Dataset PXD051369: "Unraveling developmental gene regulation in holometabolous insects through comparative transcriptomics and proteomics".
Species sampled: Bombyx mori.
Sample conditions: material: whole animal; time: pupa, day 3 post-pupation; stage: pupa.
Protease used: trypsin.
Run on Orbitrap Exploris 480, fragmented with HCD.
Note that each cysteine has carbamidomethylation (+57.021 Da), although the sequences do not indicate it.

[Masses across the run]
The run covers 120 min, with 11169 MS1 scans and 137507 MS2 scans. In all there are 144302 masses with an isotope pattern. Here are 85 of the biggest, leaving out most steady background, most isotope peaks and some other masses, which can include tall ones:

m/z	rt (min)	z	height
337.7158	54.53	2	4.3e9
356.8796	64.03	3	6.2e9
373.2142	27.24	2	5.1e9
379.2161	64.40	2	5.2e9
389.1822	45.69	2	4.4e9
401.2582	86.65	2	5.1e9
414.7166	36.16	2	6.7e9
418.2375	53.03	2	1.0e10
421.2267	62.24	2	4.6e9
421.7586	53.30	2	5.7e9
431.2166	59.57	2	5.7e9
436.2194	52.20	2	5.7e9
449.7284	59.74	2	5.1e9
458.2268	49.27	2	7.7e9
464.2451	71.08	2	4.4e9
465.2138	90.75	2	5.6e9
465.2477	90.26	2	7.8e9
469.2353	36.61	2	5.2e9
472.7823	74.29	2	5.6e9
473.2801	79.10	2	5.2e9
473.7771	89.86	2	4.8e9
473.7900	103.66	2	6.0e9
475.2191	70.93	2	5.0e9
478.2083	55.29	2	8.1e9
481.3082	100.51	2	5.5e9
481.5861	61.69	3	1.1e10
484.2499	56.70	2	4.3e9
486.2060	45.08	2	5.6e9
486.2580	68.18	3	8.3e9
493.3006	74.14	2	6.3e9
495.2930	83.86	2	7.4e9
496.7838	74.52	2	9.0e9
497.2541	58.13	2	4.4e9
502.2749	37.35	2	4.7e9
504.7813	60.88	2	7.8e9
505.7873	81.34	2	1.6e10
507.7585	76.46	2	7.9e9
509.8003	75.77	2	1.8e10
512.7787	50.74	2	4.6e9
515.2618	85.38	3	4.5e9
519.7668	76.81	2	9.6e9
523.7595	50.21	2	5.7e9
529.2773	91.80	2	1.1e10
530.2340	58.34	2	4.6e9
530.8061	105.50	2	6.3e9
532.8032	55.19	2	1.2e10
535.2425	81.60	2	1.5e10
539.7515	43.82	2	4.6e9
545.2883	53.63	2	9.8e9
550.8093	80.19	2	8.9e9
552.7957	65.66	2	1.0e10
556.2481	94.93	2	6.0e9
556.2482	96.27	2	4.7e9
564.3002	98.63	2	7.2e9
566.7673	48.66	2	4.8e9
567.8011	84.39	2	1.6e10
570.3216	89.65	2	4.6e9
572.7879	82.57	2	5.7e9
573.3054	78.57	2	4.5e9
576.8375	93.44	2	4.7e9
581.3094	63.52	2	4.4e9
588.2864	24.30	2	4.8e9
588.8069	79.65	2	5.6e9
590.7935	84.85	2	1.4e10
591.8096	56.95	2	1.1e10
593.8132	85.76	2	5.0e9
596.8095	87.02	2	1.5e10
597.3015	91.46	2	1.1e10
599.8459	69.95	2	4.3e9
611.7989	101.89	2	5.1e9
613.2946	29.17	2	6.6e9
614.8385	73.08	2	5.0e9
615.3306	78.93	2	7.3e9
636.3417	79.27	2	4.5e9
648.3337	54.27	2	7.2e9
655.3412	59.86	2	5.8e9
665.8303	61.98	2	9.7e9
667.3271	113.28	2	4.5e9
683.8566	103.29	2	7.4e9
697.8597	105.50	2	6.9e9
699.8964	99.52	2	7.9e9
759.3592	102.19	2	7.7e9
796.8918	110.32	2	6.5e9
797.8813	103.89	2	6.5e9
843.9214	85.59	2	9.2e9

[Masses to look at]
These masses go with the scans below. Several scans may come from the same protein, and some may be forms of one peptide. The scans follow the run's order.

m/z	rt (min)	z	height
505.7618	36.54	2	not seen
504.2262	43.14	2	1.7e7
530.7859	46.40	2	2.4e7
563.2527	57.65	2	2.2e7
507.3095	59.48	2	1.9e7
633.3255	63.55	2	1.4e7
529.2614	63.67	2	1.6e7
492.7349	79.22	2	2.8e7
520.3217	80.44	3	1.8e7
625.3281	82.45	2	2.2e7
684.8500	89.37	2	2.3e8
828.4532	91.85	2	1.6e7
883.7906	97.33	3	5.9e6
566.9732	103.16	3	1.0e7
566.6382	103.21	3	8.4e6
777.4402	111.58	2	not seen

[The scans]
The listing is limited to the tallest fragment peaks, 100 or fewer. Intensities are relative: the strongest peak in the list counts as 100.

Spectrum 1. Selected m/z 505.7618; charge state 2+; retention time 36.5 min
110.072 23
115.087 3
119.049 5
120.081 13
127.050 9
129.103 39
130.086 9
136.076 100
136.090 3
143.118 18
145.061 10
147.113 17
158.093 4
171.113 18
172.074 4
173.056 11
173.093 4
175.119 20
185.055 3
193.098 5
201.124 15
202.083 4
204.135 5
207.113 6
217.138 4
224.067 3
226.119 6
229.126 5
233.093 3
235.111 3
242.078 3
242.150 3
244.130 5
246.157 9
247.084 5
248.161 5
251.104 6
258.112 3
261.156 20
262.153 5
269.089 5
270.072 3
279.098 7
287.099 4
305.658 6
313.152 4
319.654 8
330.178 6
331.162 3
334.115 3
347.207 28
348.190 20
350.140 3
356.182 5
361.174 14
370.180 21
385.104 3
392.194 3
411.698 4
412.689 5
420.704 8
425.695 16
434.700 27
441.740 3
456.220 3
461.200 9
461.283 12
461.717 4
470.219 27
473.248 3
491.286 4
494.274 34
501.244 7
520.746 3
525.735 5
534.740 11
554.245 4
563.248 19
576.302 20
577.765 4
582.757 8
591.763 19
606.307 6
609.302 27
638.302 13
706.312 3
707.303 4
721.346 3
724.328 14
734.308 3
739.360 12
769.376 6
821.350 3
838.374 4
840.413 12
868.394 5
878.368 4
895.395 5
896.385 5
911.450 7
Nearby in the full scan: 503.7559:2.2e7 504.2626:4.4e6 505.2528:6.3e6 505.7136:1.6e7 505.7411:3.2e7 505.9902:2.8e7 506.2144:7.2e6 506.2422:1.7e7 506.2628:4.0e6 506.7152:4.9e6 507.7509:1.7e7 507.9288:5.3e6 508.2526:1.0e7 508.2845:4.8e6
Identified fragments:
ion	m/z
y_1 +K	147.113
y_2 +G	204.135
y_5 +TSV	491.286
y_6 +D	606.307
y_7 +Y	769.376
y_8 +A	840.413
y_8^2	420.704
y_9 +A	911.450
b_2 +VA	171.113
b_3 +A	242.150
y_1-18	129.103
y_1-17	130.086
y_8-18^2	411.698
a_2	143.118
internal-SVG-18	226.119
internal-SVG	244.130
imm(Y)	136.076
Leading candidate: VAAYDTSVGK
Confidence: 99%
Protein: Uncharacterized protein (A0A8R2M8C2)
Probably mixed in: GTRGEHTEAEGGVYDISNK (4+), giving y_2 261.156, y_3 348.190, b_5 501.244, y_5 576.302, b_6 638.302, y_6 739.360, b_8 868.394

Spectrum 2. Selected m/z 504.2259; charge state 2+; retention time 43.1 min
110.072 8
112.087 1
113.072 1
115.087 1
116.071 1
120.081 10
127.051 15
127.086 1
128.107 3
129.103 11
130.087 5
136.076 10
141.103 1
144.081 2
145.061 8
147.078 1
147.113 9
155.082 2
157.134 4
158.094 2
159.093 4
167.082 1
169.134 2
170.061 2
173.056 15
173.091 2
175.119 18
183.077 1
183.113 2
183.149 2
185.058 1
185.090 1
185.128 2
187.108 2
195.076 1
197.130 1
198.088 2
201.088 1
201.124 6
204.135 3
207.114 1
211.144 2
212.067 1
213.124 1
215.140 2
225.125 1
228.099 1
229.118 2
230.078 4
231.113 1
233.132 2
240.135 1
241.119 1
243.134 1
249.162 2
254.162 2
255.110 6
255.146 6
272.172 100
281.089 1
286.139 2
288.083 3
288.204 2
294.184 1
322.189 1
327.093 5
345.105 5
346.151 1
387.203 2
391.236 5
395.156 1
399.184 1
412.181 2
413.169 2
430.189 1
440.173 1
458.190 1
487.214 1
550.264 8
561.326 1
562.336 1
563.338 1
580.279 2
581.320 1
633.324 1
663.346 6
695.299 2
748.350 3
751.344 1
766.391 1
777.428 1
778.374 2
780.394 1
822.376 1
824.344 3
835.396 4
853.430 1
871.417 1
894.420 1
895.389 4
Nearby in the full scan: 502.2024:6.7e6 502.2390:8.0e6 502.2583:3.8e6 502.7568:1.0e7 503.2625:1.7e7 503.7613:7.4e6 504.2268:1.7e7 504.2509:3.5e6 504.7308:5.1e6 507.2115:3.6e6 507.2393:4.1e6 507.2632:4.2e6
Identified fragments:
ion	m/z
y_1 +R	175.119
y_2 +P	272.172
y_3 +D	387.203
y_4 +Y	550.264
y_5 +L	663.346
y_6 +D	778.374
y_7 +G	835.396
b_2 +GD	173.056
b_3 +G	230.078
b_4 +D	345.105
b_5 +L	458.190
y_1-17	158.094
y_2-18	254.162
y_2-17	255.146
b_3-18	212.067
b_4-18	327.093
a_2	145.061
internal-DL-28	201.124
internal-DL	229.118
internal-GDL	286.139
internal-DGD	288.083
imm(R-17)	112.087
imm(Y)	136.076
Leading candidate: GDGDLYDPR
Confidence: 99%
Protein: Uncharacterized protein (A0A8R2M8C2)

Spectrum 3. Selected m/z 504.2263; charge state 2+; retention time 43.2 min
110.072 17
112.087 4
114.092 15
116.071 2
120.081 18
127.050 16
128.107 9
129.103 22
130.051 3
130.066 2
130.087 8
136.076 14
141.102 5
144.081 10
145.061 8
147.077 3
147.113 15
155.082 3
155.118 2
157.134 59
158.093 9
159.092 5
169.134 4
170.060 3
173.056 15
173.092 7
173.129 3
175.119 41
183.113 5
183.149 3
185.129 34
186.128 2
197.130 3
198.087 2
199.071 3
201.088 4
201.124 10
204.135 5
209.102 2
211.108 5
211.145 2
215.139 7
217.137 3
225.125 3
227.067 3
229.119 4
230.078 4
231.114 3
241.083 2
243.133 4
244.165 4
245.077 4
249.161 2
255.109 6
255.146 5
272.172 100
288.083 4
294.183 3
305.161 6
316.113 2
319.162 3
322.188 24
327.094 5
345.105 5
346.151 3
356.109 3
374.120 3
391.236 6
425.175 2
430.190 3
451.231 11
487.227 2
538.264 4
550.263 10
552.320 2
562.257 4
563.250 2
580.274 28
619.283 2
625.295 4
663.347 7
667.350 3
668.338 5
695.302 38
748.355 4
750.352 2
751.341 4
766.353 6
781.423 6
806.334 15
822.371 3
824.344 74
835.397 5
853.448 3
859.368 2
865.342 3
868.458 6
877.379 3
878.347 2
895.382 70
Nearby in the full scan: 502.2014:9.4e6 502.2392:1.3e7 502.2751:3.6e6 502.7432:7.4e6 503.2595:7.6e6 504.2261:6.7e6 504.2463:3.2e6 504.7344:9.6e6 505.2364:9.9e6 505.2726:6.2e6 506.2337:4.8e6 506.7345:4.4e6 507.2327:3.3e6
The same precursor as scan 2 and at about the same time. Recurring here: that scan's b_2, b_3, b_4, y_1, y_2, y_4, y_5 and y_7.
Identified fragments:
ion	m/z
y_1 +R	175.119
y_2 +P	272.172
y_4 +YD	550.263
y_5 +L	663.347
y_7 +GD	835.397
b_2 +GD	173.056
b_3 +G	230.078
b_4 +D	345.105
y_1-17	158.093
y_2-17	255.146
b_4-18	327.094
a_2	145.061
internal-DGD	288.083
imm(R-17)	112.087
imm(Y)	136.076
Leading candidate: GDGDLYDPR
Confidence: 99%
Protein: Uncharacterized protein (A0A8R2M8C2)

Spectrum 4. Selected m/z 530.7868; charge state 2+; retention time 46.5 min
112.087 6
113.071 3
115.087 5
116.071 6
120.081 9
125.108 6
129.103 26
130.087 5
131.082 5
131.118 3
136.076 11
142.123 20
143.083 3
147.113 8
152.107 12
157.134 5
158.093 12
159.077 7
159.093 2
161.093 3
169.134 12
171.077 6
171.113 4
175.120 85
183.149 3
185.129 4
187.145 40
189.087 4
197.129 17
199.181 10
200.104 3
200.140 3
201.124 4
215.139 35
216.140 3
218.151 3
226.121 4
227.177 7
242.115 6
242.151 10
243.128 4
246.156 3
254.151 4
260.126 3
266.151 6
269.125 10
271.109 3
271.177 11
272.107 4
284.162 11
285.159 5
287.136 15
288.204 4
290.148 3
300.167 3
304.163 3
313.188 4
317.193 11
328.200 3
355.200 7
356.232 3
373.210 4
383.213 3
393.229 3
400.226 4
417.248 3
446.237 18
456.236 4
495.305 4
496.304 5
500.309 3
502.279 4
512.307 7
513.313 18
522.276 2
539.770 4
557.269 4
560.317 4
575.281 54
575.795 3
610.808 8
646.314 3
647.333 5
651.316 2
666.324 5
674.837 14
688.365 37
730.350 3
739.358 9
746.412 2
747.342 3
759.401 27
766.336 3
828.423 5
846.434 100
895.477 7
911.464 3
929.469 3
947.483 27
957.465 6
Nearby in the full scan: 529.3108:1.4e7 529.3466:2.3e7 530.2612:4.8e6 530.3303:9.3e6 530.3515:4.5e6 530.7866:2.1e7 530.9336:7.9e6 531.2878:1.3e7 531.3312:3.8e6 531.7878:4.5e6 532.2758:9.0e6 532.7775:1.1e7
Identified fragments:
ion	m/z
y_1 +R	175.120
y_2 +A	246.156
y_3 +A	317.193
y_4 +E	446.237
y_5 +E	575.281
y_6 +I	688.365
y_7 +A	759.401
y_8 +S	846.434
y_9 +T	947.483
b_2 +LT	215.139
b_4 +SA	373.210
y_1-17	158.093
y_3-17	300.167
y_5-18	557.269
y_8-18	828.423
y_9-18	929.469
b_2-18	197.129
b_3-18	284.162
b_4-18	355.200
a_2	187.145
prec-17^2	522.276
internal-AA-28	115.087
internal-SA-28	131.082
internal-AA	143.083
internal-AI-28	157.134
internal-SA	159.077
internal-TS-28	161.093
internal-TS-18	171.077
internal-AI	185.129
internal-TS	189.087
internal-TSA-18	242.115
internal-TSA	260.126
imm(R-17)	112.087
Leading candidate: LTSAIEEAAR
Confidence: 99%
Protein: Uncharacterized protein (A0A8R2M8C2)

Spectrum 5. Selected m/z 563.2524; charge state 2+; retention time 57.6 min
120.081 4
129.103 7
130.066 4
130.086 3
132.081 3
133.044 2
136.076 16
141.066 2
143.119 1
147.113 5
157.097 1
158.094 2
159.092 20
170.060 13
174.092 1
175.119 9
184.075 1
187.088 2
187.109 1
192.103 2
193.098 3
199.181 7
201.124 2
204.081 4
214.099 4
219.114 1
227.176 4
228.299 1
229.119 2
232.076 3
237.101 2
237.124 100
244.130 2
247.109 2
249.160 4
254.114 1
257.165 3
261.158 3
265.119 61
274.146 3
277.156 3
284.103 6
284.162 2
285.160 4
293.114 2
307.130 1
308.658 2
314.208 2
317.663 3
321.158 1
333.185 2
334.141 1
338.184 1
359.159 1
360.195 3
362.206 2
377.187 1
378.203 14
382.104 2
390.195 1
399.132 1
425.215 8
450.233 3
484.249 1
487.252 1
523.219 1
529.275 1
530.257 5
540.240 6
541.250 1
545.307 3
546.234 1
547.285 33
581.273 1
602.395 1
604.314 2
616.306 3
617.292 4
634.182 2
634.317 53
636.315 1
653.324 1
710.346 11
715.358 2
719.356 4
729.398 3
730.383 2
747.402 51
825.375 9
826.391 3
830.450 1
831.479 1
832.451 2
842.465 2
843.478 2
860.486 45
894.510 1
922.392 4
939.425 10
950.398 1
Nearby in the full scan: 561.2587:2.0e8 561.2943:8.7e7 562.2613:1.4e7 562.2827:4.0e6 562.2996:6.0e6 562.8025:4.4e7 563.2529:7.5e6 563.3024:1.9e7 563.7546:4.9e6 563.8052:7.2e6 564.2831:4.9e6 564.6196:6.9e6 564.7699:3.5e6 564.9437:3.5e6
Identified fragments:
ion	m/z
y_1 +R	175.119
y_2 +Y	338.184
y_3 +S	425.215
y_4 +D	540.240
y_5 +L	653.324
y_6 +G	710.346
y_7 +D	825.375
y_8 +N	939.425
y_1-17	158.094
y_2-17	321.158
y_4-17	523.219
y_8-17	922.392
b_2-17	284.103
b_3-17	399.132
imm(Y)	136.076
imm(W)	159.092
Leading candidate: WNDGLDSYR
Confidence: 99%
Protein: Uncharacterized protein (A0A8R2M8C2)

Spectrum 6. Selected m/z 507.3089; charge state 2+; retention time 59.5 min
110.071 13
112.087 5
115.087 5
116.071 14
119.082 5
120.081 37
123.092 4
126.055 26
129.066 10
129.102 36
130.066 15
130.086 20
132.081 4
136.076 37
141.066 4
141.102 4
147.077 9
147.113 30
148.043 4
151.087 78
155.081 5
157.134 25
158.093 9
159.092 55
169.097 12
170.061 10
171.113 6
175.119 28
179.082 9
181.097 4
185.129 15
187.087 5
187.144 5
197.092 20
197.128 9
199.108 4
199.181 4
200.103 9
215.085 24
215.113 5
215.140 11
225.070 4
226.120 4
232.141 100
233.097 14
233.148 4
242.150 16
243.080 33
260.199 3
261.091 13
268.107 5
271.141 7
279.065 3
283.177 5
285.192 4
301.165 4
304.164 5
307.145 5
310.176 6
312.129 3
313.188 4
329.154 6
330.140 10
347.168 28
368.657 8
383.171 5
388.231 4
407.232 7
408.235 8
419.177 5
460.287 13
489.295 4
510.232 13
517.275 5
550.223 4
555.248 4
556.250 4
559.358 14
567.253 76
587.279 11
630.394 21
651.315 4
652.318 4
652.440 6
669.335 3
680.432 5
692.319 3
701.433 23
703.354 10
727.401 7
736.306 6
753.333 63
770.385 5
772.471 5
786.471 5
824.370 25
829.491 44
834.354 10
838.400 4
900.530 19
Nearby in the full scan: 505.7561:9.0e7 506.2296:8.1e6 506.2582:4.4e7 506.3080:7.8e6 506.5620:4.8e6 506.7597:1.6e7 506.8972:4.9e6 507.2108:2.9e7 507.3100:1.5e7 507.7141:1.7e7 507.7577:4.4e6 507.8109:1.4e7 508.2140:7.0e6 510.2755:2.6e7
Identified fragments:
ion	m/z
y_1 +R	175.119
y_4 +ALT	460.287
y_5 +V	559.358
y_6 +A	630.394
y_7 +A	701.433
y_8 +A	772.471
y_9 +G	829.491
y_10 +A	900.530
b_2 +LA	185.129
b_3 +G	242.150
b_4 +A	313.188
y_1-17	158.093
a_2	157.134
a_4	285.192
imm(R-17)	112.087
Leading candidate: LAGAAAVALTR
Confidence: 99%
Protein: Uncharacterized protein (A0A8R2M8C2)

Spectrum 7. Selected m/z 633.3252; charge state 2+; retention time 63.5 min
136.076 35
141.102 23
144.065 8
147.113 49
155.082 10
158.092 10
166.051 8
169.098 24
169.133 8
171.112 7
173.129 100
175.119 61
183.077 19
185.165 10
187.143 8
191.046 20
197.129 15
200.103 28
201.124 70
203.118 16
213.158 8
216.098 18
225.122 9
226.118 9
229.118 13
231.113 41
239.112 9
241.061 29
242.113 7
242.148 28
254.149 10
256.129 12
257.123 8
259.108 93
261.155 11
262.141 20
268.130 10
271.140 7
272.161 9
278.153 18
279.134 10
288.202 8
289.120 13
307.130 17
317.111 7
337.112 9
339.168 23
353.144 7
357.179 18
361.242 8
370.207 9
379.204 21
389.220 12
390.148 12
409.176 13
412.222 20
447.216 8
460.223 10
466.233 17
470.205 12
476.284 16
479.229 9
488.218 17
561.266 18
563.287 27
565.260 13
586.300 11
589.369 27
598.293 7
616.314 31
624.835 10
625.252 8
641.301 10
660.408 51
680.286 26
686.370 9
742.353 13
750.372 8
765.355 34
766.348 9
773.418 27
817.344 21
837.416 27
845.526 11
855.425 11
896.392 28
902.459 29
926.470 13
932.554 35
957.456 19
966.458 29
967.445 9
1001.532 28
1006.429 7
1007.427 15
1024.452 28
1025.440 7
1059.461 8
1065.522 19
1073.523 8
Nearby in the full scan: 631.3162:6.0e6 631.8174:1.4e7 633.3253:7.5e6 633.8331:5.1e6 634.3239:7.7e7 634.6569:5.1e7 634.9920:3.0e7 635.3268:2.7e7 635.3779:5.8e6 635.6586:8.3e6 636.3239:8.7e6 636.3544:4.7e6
Identified fragments:
ion	m/z
y_1 +R	175.119
y_2 +I	288.202
y_7	837.416
y_8 +E	966.458
y_9 +V	1065.522
b_2 +SI	201.124
y_1-17	158.092
y_7-64	773.418
y_8-64	902.459
y_9-64	1001.532
b_10-18	1073.523
a_2	173.129
Leading candidate: SIVESTM[Oxidation]DVIR
Confidence: 99%
Protein: Uncharacterized protein (A0A8R2M8C2)
Probably mixed in: AQASLAANTFAITGHGENK (3+), giving y_1 147.113, b_2 200.103, y_2 261.155, b_3 271.140, y_6 641.301, y_7 742.353, y_9 926.470

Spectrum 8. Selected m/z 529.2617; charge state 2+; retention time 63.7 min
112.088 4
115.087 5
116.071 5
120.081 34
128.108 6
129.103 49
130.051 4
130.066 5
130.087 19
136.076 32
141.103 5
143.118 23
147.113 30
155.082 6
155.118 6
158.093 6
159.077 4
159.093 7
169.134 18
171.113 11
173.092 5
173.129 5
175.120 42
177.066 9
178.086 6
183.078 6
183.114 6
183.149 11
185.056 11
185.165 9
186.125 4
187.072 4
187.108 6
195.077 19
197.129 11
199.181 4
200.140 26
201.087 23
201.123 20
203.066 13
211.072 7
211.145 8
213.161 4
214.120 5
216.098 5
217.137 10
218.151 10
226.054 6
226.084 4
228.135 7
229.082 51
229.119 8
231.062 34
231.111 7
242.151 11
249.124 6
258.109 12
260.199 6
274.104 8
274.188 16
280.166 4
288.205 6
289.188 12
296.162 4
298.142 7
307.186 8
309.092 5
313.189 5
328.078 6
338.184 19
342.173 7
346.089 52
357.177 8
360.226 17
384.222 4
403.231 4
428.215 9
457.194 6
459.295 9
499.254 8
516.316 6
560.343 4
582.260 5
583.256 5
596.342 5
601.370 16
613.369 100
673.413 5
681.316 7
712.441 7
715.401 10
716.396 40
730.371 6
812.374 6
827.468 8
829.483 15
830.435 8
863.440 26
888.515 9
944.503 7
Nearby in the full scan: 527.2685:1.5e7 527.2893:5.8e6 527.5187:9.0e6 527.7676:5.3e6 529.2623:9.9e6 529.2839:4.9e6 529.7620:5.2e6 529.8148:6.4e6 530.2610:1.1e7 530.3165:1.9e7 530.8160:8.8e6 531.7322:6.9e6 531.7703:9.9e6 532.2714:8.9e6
Identified fragments:
ion	m/z
y_1 +R	175.120
y_2 +V	274.188
y_3 +E	403.231
y_4 +L	516.316
y_5 +P	613.369
y_5^2	307.186
y_6 +V	712.441
y_7 +D	827.468
b_2 +DD	231.062
b_3 +D	346.089
y_1-17	158.093
y_5-17	596.342
b_3-18	328.078
a_2	203.066
imm(R-17)	112.088
Leading candidate: DDDVPLEVR
Confidence: 99%
Protein: Uncharacterized protein (A0A8R2M8C2)

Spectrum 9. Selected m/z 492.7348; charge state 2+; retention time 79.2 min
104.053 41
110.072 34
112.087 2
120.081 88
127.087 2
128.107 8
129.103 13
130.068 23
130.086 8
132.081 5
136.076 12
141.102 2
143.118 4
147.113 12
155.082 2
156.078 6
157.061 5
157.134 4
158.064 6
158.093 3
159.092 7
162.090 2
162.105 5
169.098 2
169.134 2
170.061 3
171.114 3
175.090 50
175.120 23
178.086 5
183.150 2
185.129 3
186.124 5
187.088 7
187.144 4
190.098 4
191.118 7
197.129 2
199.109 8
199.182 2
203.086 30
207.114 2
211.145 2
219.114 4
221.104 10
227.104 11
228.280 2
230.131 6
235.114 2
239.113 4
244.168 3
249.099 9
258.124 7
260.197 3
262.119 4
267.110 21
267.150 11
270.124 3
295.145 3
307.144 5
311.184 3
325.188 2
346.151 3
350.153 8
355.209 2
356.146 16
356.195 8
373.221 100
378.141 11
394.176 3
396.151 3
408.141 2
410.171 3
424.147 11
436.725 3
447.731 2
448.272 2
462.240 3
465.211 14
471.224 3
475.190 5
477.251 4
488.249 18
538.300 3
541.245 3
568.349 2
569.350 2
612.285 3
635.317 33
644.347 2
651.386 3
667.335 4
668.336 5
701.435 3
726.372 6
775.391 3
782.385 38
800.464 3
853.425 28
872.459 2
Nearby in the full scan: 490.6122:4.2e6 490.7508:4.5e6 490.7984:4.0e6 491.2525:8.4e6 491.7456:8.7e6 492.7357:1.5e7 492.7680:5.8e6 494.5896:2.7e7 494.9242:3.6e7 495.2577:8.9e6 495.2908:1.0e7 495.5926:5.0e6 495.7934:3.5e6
Identified fragments:
ion	m/z
y_1 +R	175.120
y_3 +PT	373.221
y_4 +D	488.249
y_5 +F	635.317
y_6 +F	782.385
y_7 +A	853.425
b_2 +MA	203.086
b_3 +F	350.153
y_1-17	158.093
y_3-18	355.209
y_3-17	356.195
y_4-17	471.224
a_2	175.090
internal-PT-28	171.114
internal-AF-28	191.118
internal-PT	199.109
internal-AF	219.114
internal-FF-28	267.150
internal-FF	295.145
internal-FFD	410.171
imm(M)	104.053
imm(R-17)	112.087
imm(F)	120.081
Leading candidate: MAFFDPTR
Confidence: 99%
Protein: Uncharacterized protein (A0A8R2M8C2)

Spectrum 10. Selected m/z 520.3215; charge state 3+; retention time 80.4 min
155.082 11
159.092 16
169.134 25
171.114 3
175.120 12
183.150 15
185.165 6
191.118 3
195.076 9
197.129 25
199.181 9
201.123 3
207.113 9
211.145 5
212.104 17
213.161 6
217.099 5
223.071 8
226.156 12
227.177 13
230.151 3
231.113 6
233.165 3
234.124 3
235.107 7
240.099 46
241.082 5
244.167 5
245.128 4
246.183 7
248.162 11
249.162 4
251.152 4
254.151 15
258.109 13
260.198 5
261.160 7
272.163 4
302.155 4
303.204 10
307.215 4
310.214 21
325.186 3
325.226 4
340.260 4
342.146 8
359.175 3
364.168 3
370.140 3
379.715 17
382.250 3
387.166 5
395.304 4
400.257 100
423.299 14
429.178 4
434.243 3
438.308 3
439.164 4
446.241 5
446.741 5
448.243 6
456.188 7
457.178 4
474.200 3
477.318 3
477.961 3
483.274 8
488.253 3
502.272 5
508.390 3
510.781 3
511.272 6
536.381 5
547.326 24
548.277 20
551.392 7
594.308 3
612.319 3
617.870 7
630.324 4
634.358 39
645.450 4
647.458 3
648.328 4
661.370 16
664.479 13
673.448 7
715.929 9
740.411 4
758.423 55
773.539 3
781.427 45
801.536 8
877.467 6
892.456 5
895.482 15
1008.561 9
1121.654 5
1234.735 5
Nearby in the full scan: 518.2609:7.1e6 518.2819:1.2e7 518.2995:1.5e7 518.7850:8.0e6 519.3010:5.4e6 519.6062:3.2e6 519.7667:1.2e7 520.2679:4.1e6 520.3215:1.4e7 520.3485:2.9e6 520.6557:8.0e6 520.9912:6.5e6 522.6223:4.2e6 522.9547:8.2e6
Identified fragments:
ion	m/z
y_2 +TK	248.162
y_3 +W	434.243
y_5 +GG	548.277
y_6 +L	661.370
y_7 +P	758.423
y_7^2	379.715
y_8 +H	895.482
y_8^2	448.243
y_9 +L	1008.561
y_10 +L	1121.654
y_11 +L	1234.735
y_11^2	617.870
y_13^2 +PV	715.929
b_2 +KP	226.156
b_3 +V	325.226
b_4 +L	438.308
b_5 +L	551.392
b_6 +L	664.479
b_7 +H	801.536
y_2-18	230.151
y_7-18	740.411
y_8-18	877.467
b_3-18	307.215
b_4-17^2	211.145
b_6-17	647.458
a_7	773.539
internal-PVL	310.214
internal-PLGG	325.186
internal-LLL	340.260
internal-PVLL	423.299
internal-LLLH	477.318
internal-PVLLL	536.381
internal-PLGGWT	612.319
imm(W)	159.092
Leading candidate: KPVLLLHPLGGWTK
Confidence: 99%
Protein: Uncharacterized protein (A0A8R2M8C2)
Probably mixed in: EQFSFPGVK (2+), giving y_2 246.183, b_2 258.109, y_3 303.204, y_4 400.257, y_5 547.326, y_6 634.358, y_7 781.427

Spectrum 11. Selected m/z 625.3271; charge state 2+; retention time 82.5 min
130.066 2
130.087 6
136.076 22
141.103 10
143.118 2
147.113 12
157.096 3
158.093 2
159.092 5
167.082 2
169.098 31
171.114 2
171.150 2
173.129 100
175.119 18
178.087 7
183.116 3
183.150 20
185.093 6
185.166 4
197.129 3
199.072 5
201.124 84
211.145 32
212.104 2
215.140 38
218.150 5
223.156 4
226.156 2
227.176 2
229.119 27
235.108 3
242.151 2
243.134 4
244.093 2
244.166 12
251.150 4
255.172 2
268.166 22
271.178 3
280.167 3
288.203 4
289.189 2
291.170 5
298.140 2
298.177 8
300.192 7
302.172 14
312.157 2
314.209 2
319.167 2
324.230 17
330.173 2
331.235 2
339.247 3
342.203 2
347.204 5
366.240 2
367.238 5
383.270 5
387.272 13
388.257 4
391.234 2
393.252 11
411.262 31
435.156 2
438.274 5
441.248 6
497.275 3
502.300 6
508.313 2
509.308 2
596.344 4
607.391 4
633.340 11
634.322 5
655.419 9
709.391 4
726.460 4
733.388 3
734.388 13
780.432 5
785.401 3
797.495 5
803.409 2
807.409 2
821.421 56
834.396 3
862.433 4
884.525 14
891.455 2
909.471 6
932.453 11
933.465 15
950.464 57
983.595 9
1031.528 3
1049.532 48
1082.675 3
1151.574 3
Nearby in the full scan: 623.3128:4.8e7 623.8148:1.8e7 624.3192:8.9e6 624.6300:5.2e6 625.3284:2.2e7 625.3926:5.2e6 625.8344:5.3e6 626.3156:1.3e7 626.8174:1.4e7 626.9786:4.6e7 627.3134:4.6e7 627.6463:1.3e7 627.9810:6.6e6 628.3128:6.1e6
Compared with scan 7, this peptide measures about 16.00 Da lighter. The peaks in common include that scan's b_2, y_1 and y_2. Moved by the same mass: that scan's y_7 to 821.421, y_8 to 950.464, y_9 to 1049.532.
Identified fragments:
ion	m/z
y_1 +R	175.119
y_2 +I	288.203
y_3 +V	387.272
y_4 +D	502.300
y_5 +M	633.340
y_6 +T	734.388
y_7 +S	821.421
y_8 +E	950.464
y_9 +V	1049.532
b_2 +SI	201.124
b_3 +V	300.192
y_1-17	158.093
y_2-17	271.178
y_7-18	803.409
y_8-18	932.453
y_9-18	1031.528
b_2-18	183.116
a_2	173.129
internal-STMD	435.156
Leading candidate: SIVESTMDVIR
Confidence: 99%
Protein: Uncharacterized protein (A0A8R2M8C2)
Probably mixed in: DLIEAGSAYIAK (2+), giving y_1 147.113, y_2 218.150, b_2 229.119, y_3 331.235, b_3 342.203, y_7 709.391, y_8 780.432, y_9 909.471

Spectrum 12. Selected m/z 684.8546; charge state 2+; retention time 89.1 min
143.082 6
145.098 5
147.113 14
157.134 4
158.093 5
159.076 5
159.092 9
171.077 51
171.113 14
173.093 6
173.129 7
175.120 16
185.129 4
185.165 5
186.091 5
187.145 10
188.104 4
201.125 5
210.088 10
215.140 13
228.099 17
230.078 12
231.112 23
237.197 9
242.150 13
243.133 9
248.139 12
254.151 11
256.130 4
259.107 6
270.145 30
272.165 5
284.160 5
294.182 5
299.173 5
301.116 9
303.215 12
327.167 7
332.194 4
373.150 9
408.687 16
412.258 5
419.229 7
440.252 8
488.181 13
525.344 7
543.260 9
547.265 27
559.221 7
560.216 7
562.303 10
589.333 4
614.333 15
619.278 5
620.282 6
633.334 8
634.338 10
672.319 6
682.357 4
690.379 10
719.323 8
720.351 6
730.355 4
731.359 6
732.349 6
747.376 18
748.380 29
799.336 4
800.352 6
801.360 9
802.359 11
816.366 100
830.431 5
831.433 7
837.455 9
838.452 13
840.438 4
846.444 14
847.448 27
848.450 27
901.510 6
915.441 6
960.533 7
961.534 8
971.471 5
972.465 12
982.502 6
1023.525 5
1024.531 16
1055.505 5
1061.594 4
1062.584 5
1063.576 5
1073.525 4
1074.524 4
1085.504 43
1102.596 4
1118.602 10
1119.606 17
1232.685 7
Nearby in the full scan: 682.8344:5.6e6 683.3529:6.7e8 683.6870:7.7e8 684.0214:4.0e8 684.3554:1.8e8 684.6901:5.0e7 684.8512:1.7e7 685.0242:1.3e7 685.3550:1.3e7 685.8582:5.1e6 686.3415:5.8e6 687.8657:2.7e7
Identified fragments:
ion	m/z
y_1 +K	147.113
y_4 +GAG	332.194
y_5 +S	419.229
y_7 +GL	589.333
y_8 +T	690.379
y_9 +F	837.455
y_10 +W	1023.525
b_3-18	228.099
b_4-18	327.167
imm(W)	159.092
y_9+i	838.452
y_10+i	1024.531
Leading candidate: GSTVWFTGLSGAGK with an M+1 precursor
Confidence: 90%
Protein: Uncharacterized protein (A0A8R2M8C2)

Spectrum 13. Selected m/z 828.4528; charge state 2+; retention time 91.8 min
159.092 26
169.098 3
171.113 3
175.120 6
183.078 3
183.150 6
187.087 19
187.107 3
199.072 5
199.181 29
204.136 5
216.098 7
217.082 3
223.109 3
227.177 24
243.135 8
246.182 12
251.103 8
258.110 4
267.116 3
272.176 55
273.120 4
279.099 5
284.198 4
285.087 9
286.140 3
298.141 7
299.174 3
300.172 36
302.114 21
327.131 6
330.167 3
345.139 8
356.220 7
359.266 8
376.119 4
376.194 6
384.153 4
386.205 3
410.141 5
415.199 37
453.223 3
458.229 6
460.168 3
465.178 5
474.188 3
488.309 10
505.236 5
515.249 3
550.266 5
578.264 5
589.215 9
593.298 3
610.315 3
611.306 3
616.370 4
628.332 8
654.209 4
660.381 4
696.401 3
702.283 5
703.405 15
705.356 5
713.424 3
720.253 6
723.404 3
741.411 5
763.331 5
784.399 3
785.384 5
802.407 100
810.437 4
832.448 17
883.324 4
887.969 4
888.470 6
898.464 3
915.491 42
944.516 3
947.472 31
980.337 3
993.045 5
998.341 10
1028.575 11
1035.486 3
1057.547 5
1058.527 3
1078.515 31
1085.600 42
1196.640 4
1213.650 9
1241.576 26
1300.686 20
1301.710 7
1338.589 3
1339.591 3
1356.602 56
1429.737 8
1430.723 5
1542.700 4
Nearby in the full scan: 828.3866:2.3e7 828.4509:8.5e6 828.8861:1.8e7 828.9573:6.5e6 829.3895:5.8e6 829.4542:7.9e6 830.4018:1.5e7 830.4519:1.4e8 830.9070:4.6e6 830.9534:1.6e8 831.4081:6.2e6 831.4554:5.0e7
Identified fragments:
ion	m/z
y_1 +R	175.120
y_3 +SN	376.194
y_4 +E	505.236
y_6 +SL	705.356
y_7 +P	802.407
y_8 +I	915.491
y_9 +I	1028.575
y_10 +G	1085.600
y_11 +Q	1213.650
y_12 +S	1300.686
y_13 +E	1429.737
b_2 +LL	227.177
b_3 +E	356.220
b_6 +SQG	628.332
b_7 +I	741.411
y_7-18	784.399
y_7-17	785.384
y_8-17	898.464
y_11-17	1196.640
b_6-18	610.315
b_6-17	611.306
b_7-18	723.404
a_2	199.181
a_7	713.424
internal-SQG	273.120
internal-GII	284.198
internal-QGI	299.174
internal-ESQ-18	327.131
internal-LES	330.167
internal-ESQ	345.139
internal-SQGI	386.205
internal-LESQ	458.229
Leading candidate: LLESQGIIPSLESNR
Confidence: 99%
Protein: Uncharacterized protein (A0A8R2M8C2)
Probably mixed in: LWDYMDESQEIVK (2+), giving y_2 246.182, b_2 300.172, y_3 359.266, b_3 415.199, y_4 488.309, b_4 578.264, y_5 616.370, y_6 703.405, y_7 832.448, y_8 947.472, y_9 1078.515, y_10 1241.576, y_11 1356.602

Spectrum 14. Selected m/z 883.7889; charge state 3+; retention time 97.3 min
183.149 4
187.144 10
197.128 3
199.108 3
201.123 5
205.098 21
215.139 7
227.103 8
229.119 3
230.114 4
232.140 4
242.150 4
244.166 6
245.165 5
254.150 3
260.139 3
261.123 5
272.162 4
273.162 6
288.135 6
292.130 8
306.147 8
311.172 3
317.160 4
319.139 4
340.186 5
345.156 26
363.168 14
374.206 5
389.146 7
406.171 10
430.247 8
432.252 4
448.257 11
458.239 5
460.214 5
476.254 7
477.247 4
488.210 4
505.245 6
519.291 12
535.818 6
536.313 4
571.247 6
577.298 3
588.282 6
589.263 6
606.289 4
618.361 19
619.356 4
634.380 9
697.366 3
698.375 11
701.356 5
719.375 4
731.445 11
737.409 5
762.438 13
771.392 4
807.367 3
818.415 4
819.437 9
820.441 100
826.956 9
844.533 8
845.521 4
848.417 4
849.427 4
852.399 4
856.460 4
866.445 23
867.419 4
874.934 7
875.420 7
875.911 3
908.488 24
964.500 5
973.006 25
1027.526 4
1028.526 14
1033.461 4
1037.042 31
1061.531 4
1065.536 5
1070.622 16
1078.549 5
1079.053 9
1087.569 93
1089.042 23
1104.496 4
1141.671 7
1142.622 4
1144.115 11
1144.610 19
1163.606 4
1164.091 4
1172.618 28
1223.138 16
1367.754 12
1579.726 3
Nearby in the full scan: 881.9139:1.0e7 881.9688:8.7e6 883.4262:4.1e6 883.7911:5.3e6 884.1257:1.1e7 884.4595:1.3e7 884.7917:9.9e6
Identified fragments:
ion	m/z
y_2 +GR	232.140
y_4 +TV	432.252
y_5 +S	519.291
y_6 +V	618.361
y_7 +I	731.445
y_8 +L	844.533
y_10 +PE	1070.622
y_10^2	535.818
y_11 +A	1141.671
y_13 +PE	1367.754
y_14^2 +R	762.438
y_15^2 +E	826.956
y_16^2 +Y	908.488
y_17^2 +E	973.006
y_18^2 +Q	1037.042
y_19^2 +T	1087.569
y_20^2 +I	1144.115
y_21^2 +G	1172.618
y_22^2 +T	1223.138
b_2 +GF	205.098
b_3 +T	306.147
b_4 +G	363.168
b_5 +I	476.254
b_6 +T	577.298
b_14	1579.726
y_17-17^2	964.500
y_18-17^2	1028.526
y_19-18^2	1078.549
y_19-17^2	1079.053
y_21-18^2	1163.606
y_21-17^2	1164.091
b_3-18	288.135
b_4-18	345.156
b_5-18	458.239
a_5	448.257
internal-IT-28	187.144
internal-IT-18	197.128
internal-PE-28	199.108
internal-TV	201.123
internal-IT	215.139
internal-PE	227.103
internal-TQ	230.114
internal-TGI-18	254.150
internal-TGI	272.162
internal-PEL	340.186
y_20^2+i	1144.610
Leading candidate: GFTGITQEYERPEAPELIVSTVGR
Confidence: 99%
Protein: Uncharacterized protein (A0A8R2M8C2)

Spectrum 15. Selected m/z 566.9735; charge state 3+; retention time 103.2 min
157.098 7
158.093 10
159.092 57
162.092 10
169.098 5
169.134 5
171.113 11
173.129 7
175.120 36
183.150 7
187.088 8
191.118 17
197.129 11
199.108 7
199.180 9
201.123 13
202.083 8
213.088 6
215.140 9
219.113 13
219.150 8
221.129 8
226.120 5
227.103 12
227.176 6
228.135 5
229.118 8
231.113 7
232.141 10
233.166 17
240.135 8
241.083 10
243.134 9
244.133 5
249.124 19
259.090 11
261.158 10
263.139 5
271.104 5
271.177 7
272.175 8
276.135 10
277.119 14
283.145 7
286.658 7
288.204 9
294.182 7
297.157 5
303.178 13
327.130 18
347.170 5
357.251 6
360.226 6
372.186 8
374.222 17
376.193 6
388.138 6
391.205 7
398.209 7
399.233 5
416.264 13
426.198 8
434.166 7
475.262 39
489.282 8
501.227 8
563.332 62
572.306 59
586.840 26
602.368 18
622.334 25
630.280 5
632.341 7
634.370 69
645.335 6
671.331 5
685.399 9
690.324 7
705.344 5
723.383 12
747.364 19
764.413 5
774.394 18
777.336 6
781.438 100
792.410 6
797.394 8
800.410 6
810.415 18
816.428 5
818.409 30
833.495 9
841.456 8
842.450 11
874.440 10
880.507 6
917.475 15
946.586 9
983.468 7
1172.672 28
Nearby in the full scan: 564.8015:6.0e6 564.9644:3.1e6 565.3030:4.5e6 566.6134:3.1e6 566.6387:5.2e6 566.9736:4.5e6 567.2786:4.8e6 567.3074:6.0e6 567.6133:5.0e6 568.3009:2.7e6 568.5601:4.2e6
Identified fragments:
ion	m/z
y_1 +R	175.120
y_2 +L	288.204
y_3 +Q	416.264
y_4 +F	563.332
y_5 +A	634.370
y_6 +F	781.438
y_7 +V	880.507
b_6	632.341
b_7 +D	747.364
b_8 +A	818.409
b_9 +V	917.475
y_1-17	158.093
y_2-17	271.177
y_3-17	399.233
y_6-17	764.413
b_4-17^2	244.133
internal-AFQ	347.170
Leading candidate: FKDLGADAVFAFQLR with an M+1 precursor
Confidence: 99%
Protein: Uncharacterized protein (A0A8R2M8C2)

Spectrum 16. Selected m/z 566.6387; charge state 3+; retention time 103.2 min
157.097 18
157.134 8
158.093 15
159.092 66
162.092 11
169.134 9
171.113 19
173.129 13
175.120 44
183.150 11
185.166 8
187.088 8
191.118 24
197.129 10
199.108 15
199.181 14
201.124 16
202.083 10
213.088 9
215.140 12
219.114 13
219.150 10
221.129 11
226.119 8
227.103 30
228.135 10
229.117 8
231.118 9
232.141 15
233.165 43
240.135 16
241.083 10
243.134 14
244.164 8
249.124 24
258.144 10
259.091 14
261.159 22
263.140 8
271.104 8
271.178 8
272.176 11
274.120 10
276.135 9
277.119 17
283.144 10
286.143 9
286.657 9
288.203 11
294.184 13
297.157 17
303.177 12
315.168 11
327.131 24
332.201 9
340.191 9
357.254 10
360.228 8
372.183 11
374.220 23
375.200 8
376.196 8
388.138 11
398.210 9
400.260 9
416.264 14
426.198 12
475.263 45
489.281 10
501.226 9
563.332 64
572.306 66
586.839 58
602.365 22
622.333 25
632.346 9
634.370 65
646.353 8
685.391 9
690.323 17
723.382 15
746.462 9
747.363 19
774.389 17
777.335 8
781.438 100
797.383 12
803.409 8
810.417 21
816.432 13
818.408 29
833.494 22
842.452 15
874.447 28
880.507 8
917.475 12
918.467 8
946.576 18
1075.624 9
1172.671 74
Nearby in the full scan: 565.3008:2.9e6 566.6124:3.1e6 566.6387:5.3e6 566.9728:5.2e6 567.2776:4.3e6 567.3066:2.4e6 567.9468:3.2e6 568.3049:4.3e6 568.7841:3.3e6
Identified fragments:
ion	m/z
y_1 +R	175.120
y_2 +L	288.203
y_3 +Q	416.264
y_4 +F	563.332
y_5 +A	634.370
y_6 +F	781.438
y_7 +V	880.507
b_6	632.346
b_7 +D	747.363
b_8 +A	818.408
b_9 +V	917.475
y_1-17	158.093
y_2-17	271.178
internal-DLG	286.143
Leading candidate: FKDLGADAVFAFQLR
Confidence: 99%
Protein: Uncharacterized protein (A0A8R2M8C2)

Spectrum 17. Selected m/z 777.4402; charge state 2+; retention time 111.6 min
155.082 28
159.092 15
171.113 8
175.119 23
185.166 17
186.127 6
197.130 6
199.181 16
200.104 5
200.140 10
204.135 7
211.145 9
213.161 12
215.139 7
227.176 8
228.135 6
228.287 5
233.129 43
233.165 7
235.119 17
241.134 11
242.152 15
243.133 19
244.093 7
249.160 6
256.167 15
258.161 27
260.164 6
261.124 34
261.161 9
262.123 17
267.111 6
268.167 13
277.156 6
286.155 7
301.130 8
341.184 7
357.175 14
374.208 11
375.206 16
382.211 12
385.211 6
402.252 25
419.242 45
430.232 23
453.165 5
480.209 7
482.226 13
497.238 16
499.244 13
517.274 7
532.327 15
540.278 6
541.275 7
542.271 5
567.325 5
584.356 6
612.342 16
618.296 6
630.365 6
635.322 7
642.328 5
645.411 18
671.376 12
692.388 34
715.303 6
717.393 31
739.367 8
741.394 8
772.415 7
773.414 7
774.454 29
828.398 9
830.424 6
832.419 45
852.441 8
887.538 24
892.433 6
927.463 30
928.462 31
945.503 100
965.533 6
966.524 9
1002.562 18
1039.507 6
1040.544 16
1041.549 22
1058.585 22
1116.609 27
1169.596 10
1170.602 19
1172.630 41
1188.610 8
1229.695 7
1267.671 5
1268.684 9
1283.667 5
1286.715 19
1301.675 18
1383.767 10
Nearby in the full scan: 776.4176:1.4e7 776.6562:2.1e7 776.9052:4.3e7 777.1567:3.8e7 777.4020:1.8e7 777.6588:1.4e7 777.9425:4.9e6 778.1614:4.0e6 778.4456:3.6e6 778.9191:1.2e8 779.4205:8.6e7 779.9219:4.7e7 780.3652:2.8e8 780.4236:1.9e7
Identified fragments:
ion	m/z
y_1 +R	175.119
y_3 +PF	419.242
y_4 +I	532.327
y_5 +I	645.411
y_6 +E	774.454
y_7 +L	887.538
y_8 +D	1002.562
y_9 +N	1116.609
y_10 +L	1229.695
y_11 +G	1286.715
y_12 +P	1383.767
y_12^2	692.388
b_2 +VA	171.113
b_3 +P	268.167
internal-PGLN	382.211
internal-PGLND	497.238
Leading candidate: VAPGLNDLEIIPFR
Confidence: 99%
Protein: Uncharacterized protein (A0A8R2M8C2)
Probably mixed in: VLVYHEGELFPYLFNIPHYTPDKAQL (4+), giving b_2 213.161, y_2 260.164, y_6 671.376, b_6 741.394, b_8 927.463, b_9 1040.544, y_10 1169.596

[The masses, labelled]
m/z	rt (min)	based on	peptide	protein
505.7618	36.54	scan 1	VAAYDTSVGK	Uncharacterized protein (A0A8R2M8C2)
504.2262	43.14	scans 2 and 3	GDGDLYDPR	Uncharacterized protein (A0A8R2M8C2)
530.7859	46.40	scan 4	LTSAIEEAAR	Uncharacterized protein (A0A8R2M8C2)
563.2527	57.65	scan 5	WNDGLDSYR	Uncharacterized protein (A0A8R2M8C2)
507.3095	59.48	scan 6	LAGAAAVALTR	Uncharacterized protein (A0A8R2M8C2)
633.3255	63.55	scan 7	SIVESTM[Oxidation]DVIR	Uncharacterized protein (A0A8R2M8C2)
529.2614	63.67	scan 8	DDDVPLEVR	Uncharacterized protein (A0A8R2M8C2)
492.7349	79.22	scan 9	MAFFDPTR	Uncharacterized protein (A0A8R2M8C2)
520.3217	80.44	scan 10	KPVLLLHPLGGWTK	Uncharacterized protein (A0A8R2M8C2)
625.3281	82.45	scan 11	SIVESTMDVIR	Uncharacterized protein (A0A8R2M8C2)
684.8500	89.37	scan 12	GSTVWFTGLSGAGK with an M+1 precursor	Uncharacterized protein (A0A8R2M8C2)
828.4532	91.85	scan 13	LLESQGIIPSLESNR	Uncharacterized protein (A0A8R2M8C2)
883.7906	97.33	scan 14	GFTGITQEYERPEAPELIVSTVGR	Uncharacterized protein (A0A8R2M8C2)
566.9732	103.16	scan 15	FKDLGADAVFAFQLR with an M+1 precursor	Uncharacterized protein (A0A8R2M8C2)
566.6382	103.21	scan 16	FKDLGADAVFAFQLR	Uncharacterized protein (A0A8R2M8C2)
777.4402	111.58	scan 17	VAPGLNDLEIIPFR	Uncharacterized protein (A0A8R2M8C2)

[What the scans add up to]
- Scans 1, 2, 3, 4, 5, 6, 7, 8, 9, 10, 11, 12, 13, 14, 15, 16 and 17: 14 peptides of Uncharacterized protein (A0A8R2M8C2). These scans cover residues 60-73, 192-241, 254-263, 332-342, 401-409, 419-433, 458-480, 544-552 and 560-591 of its 640 residues.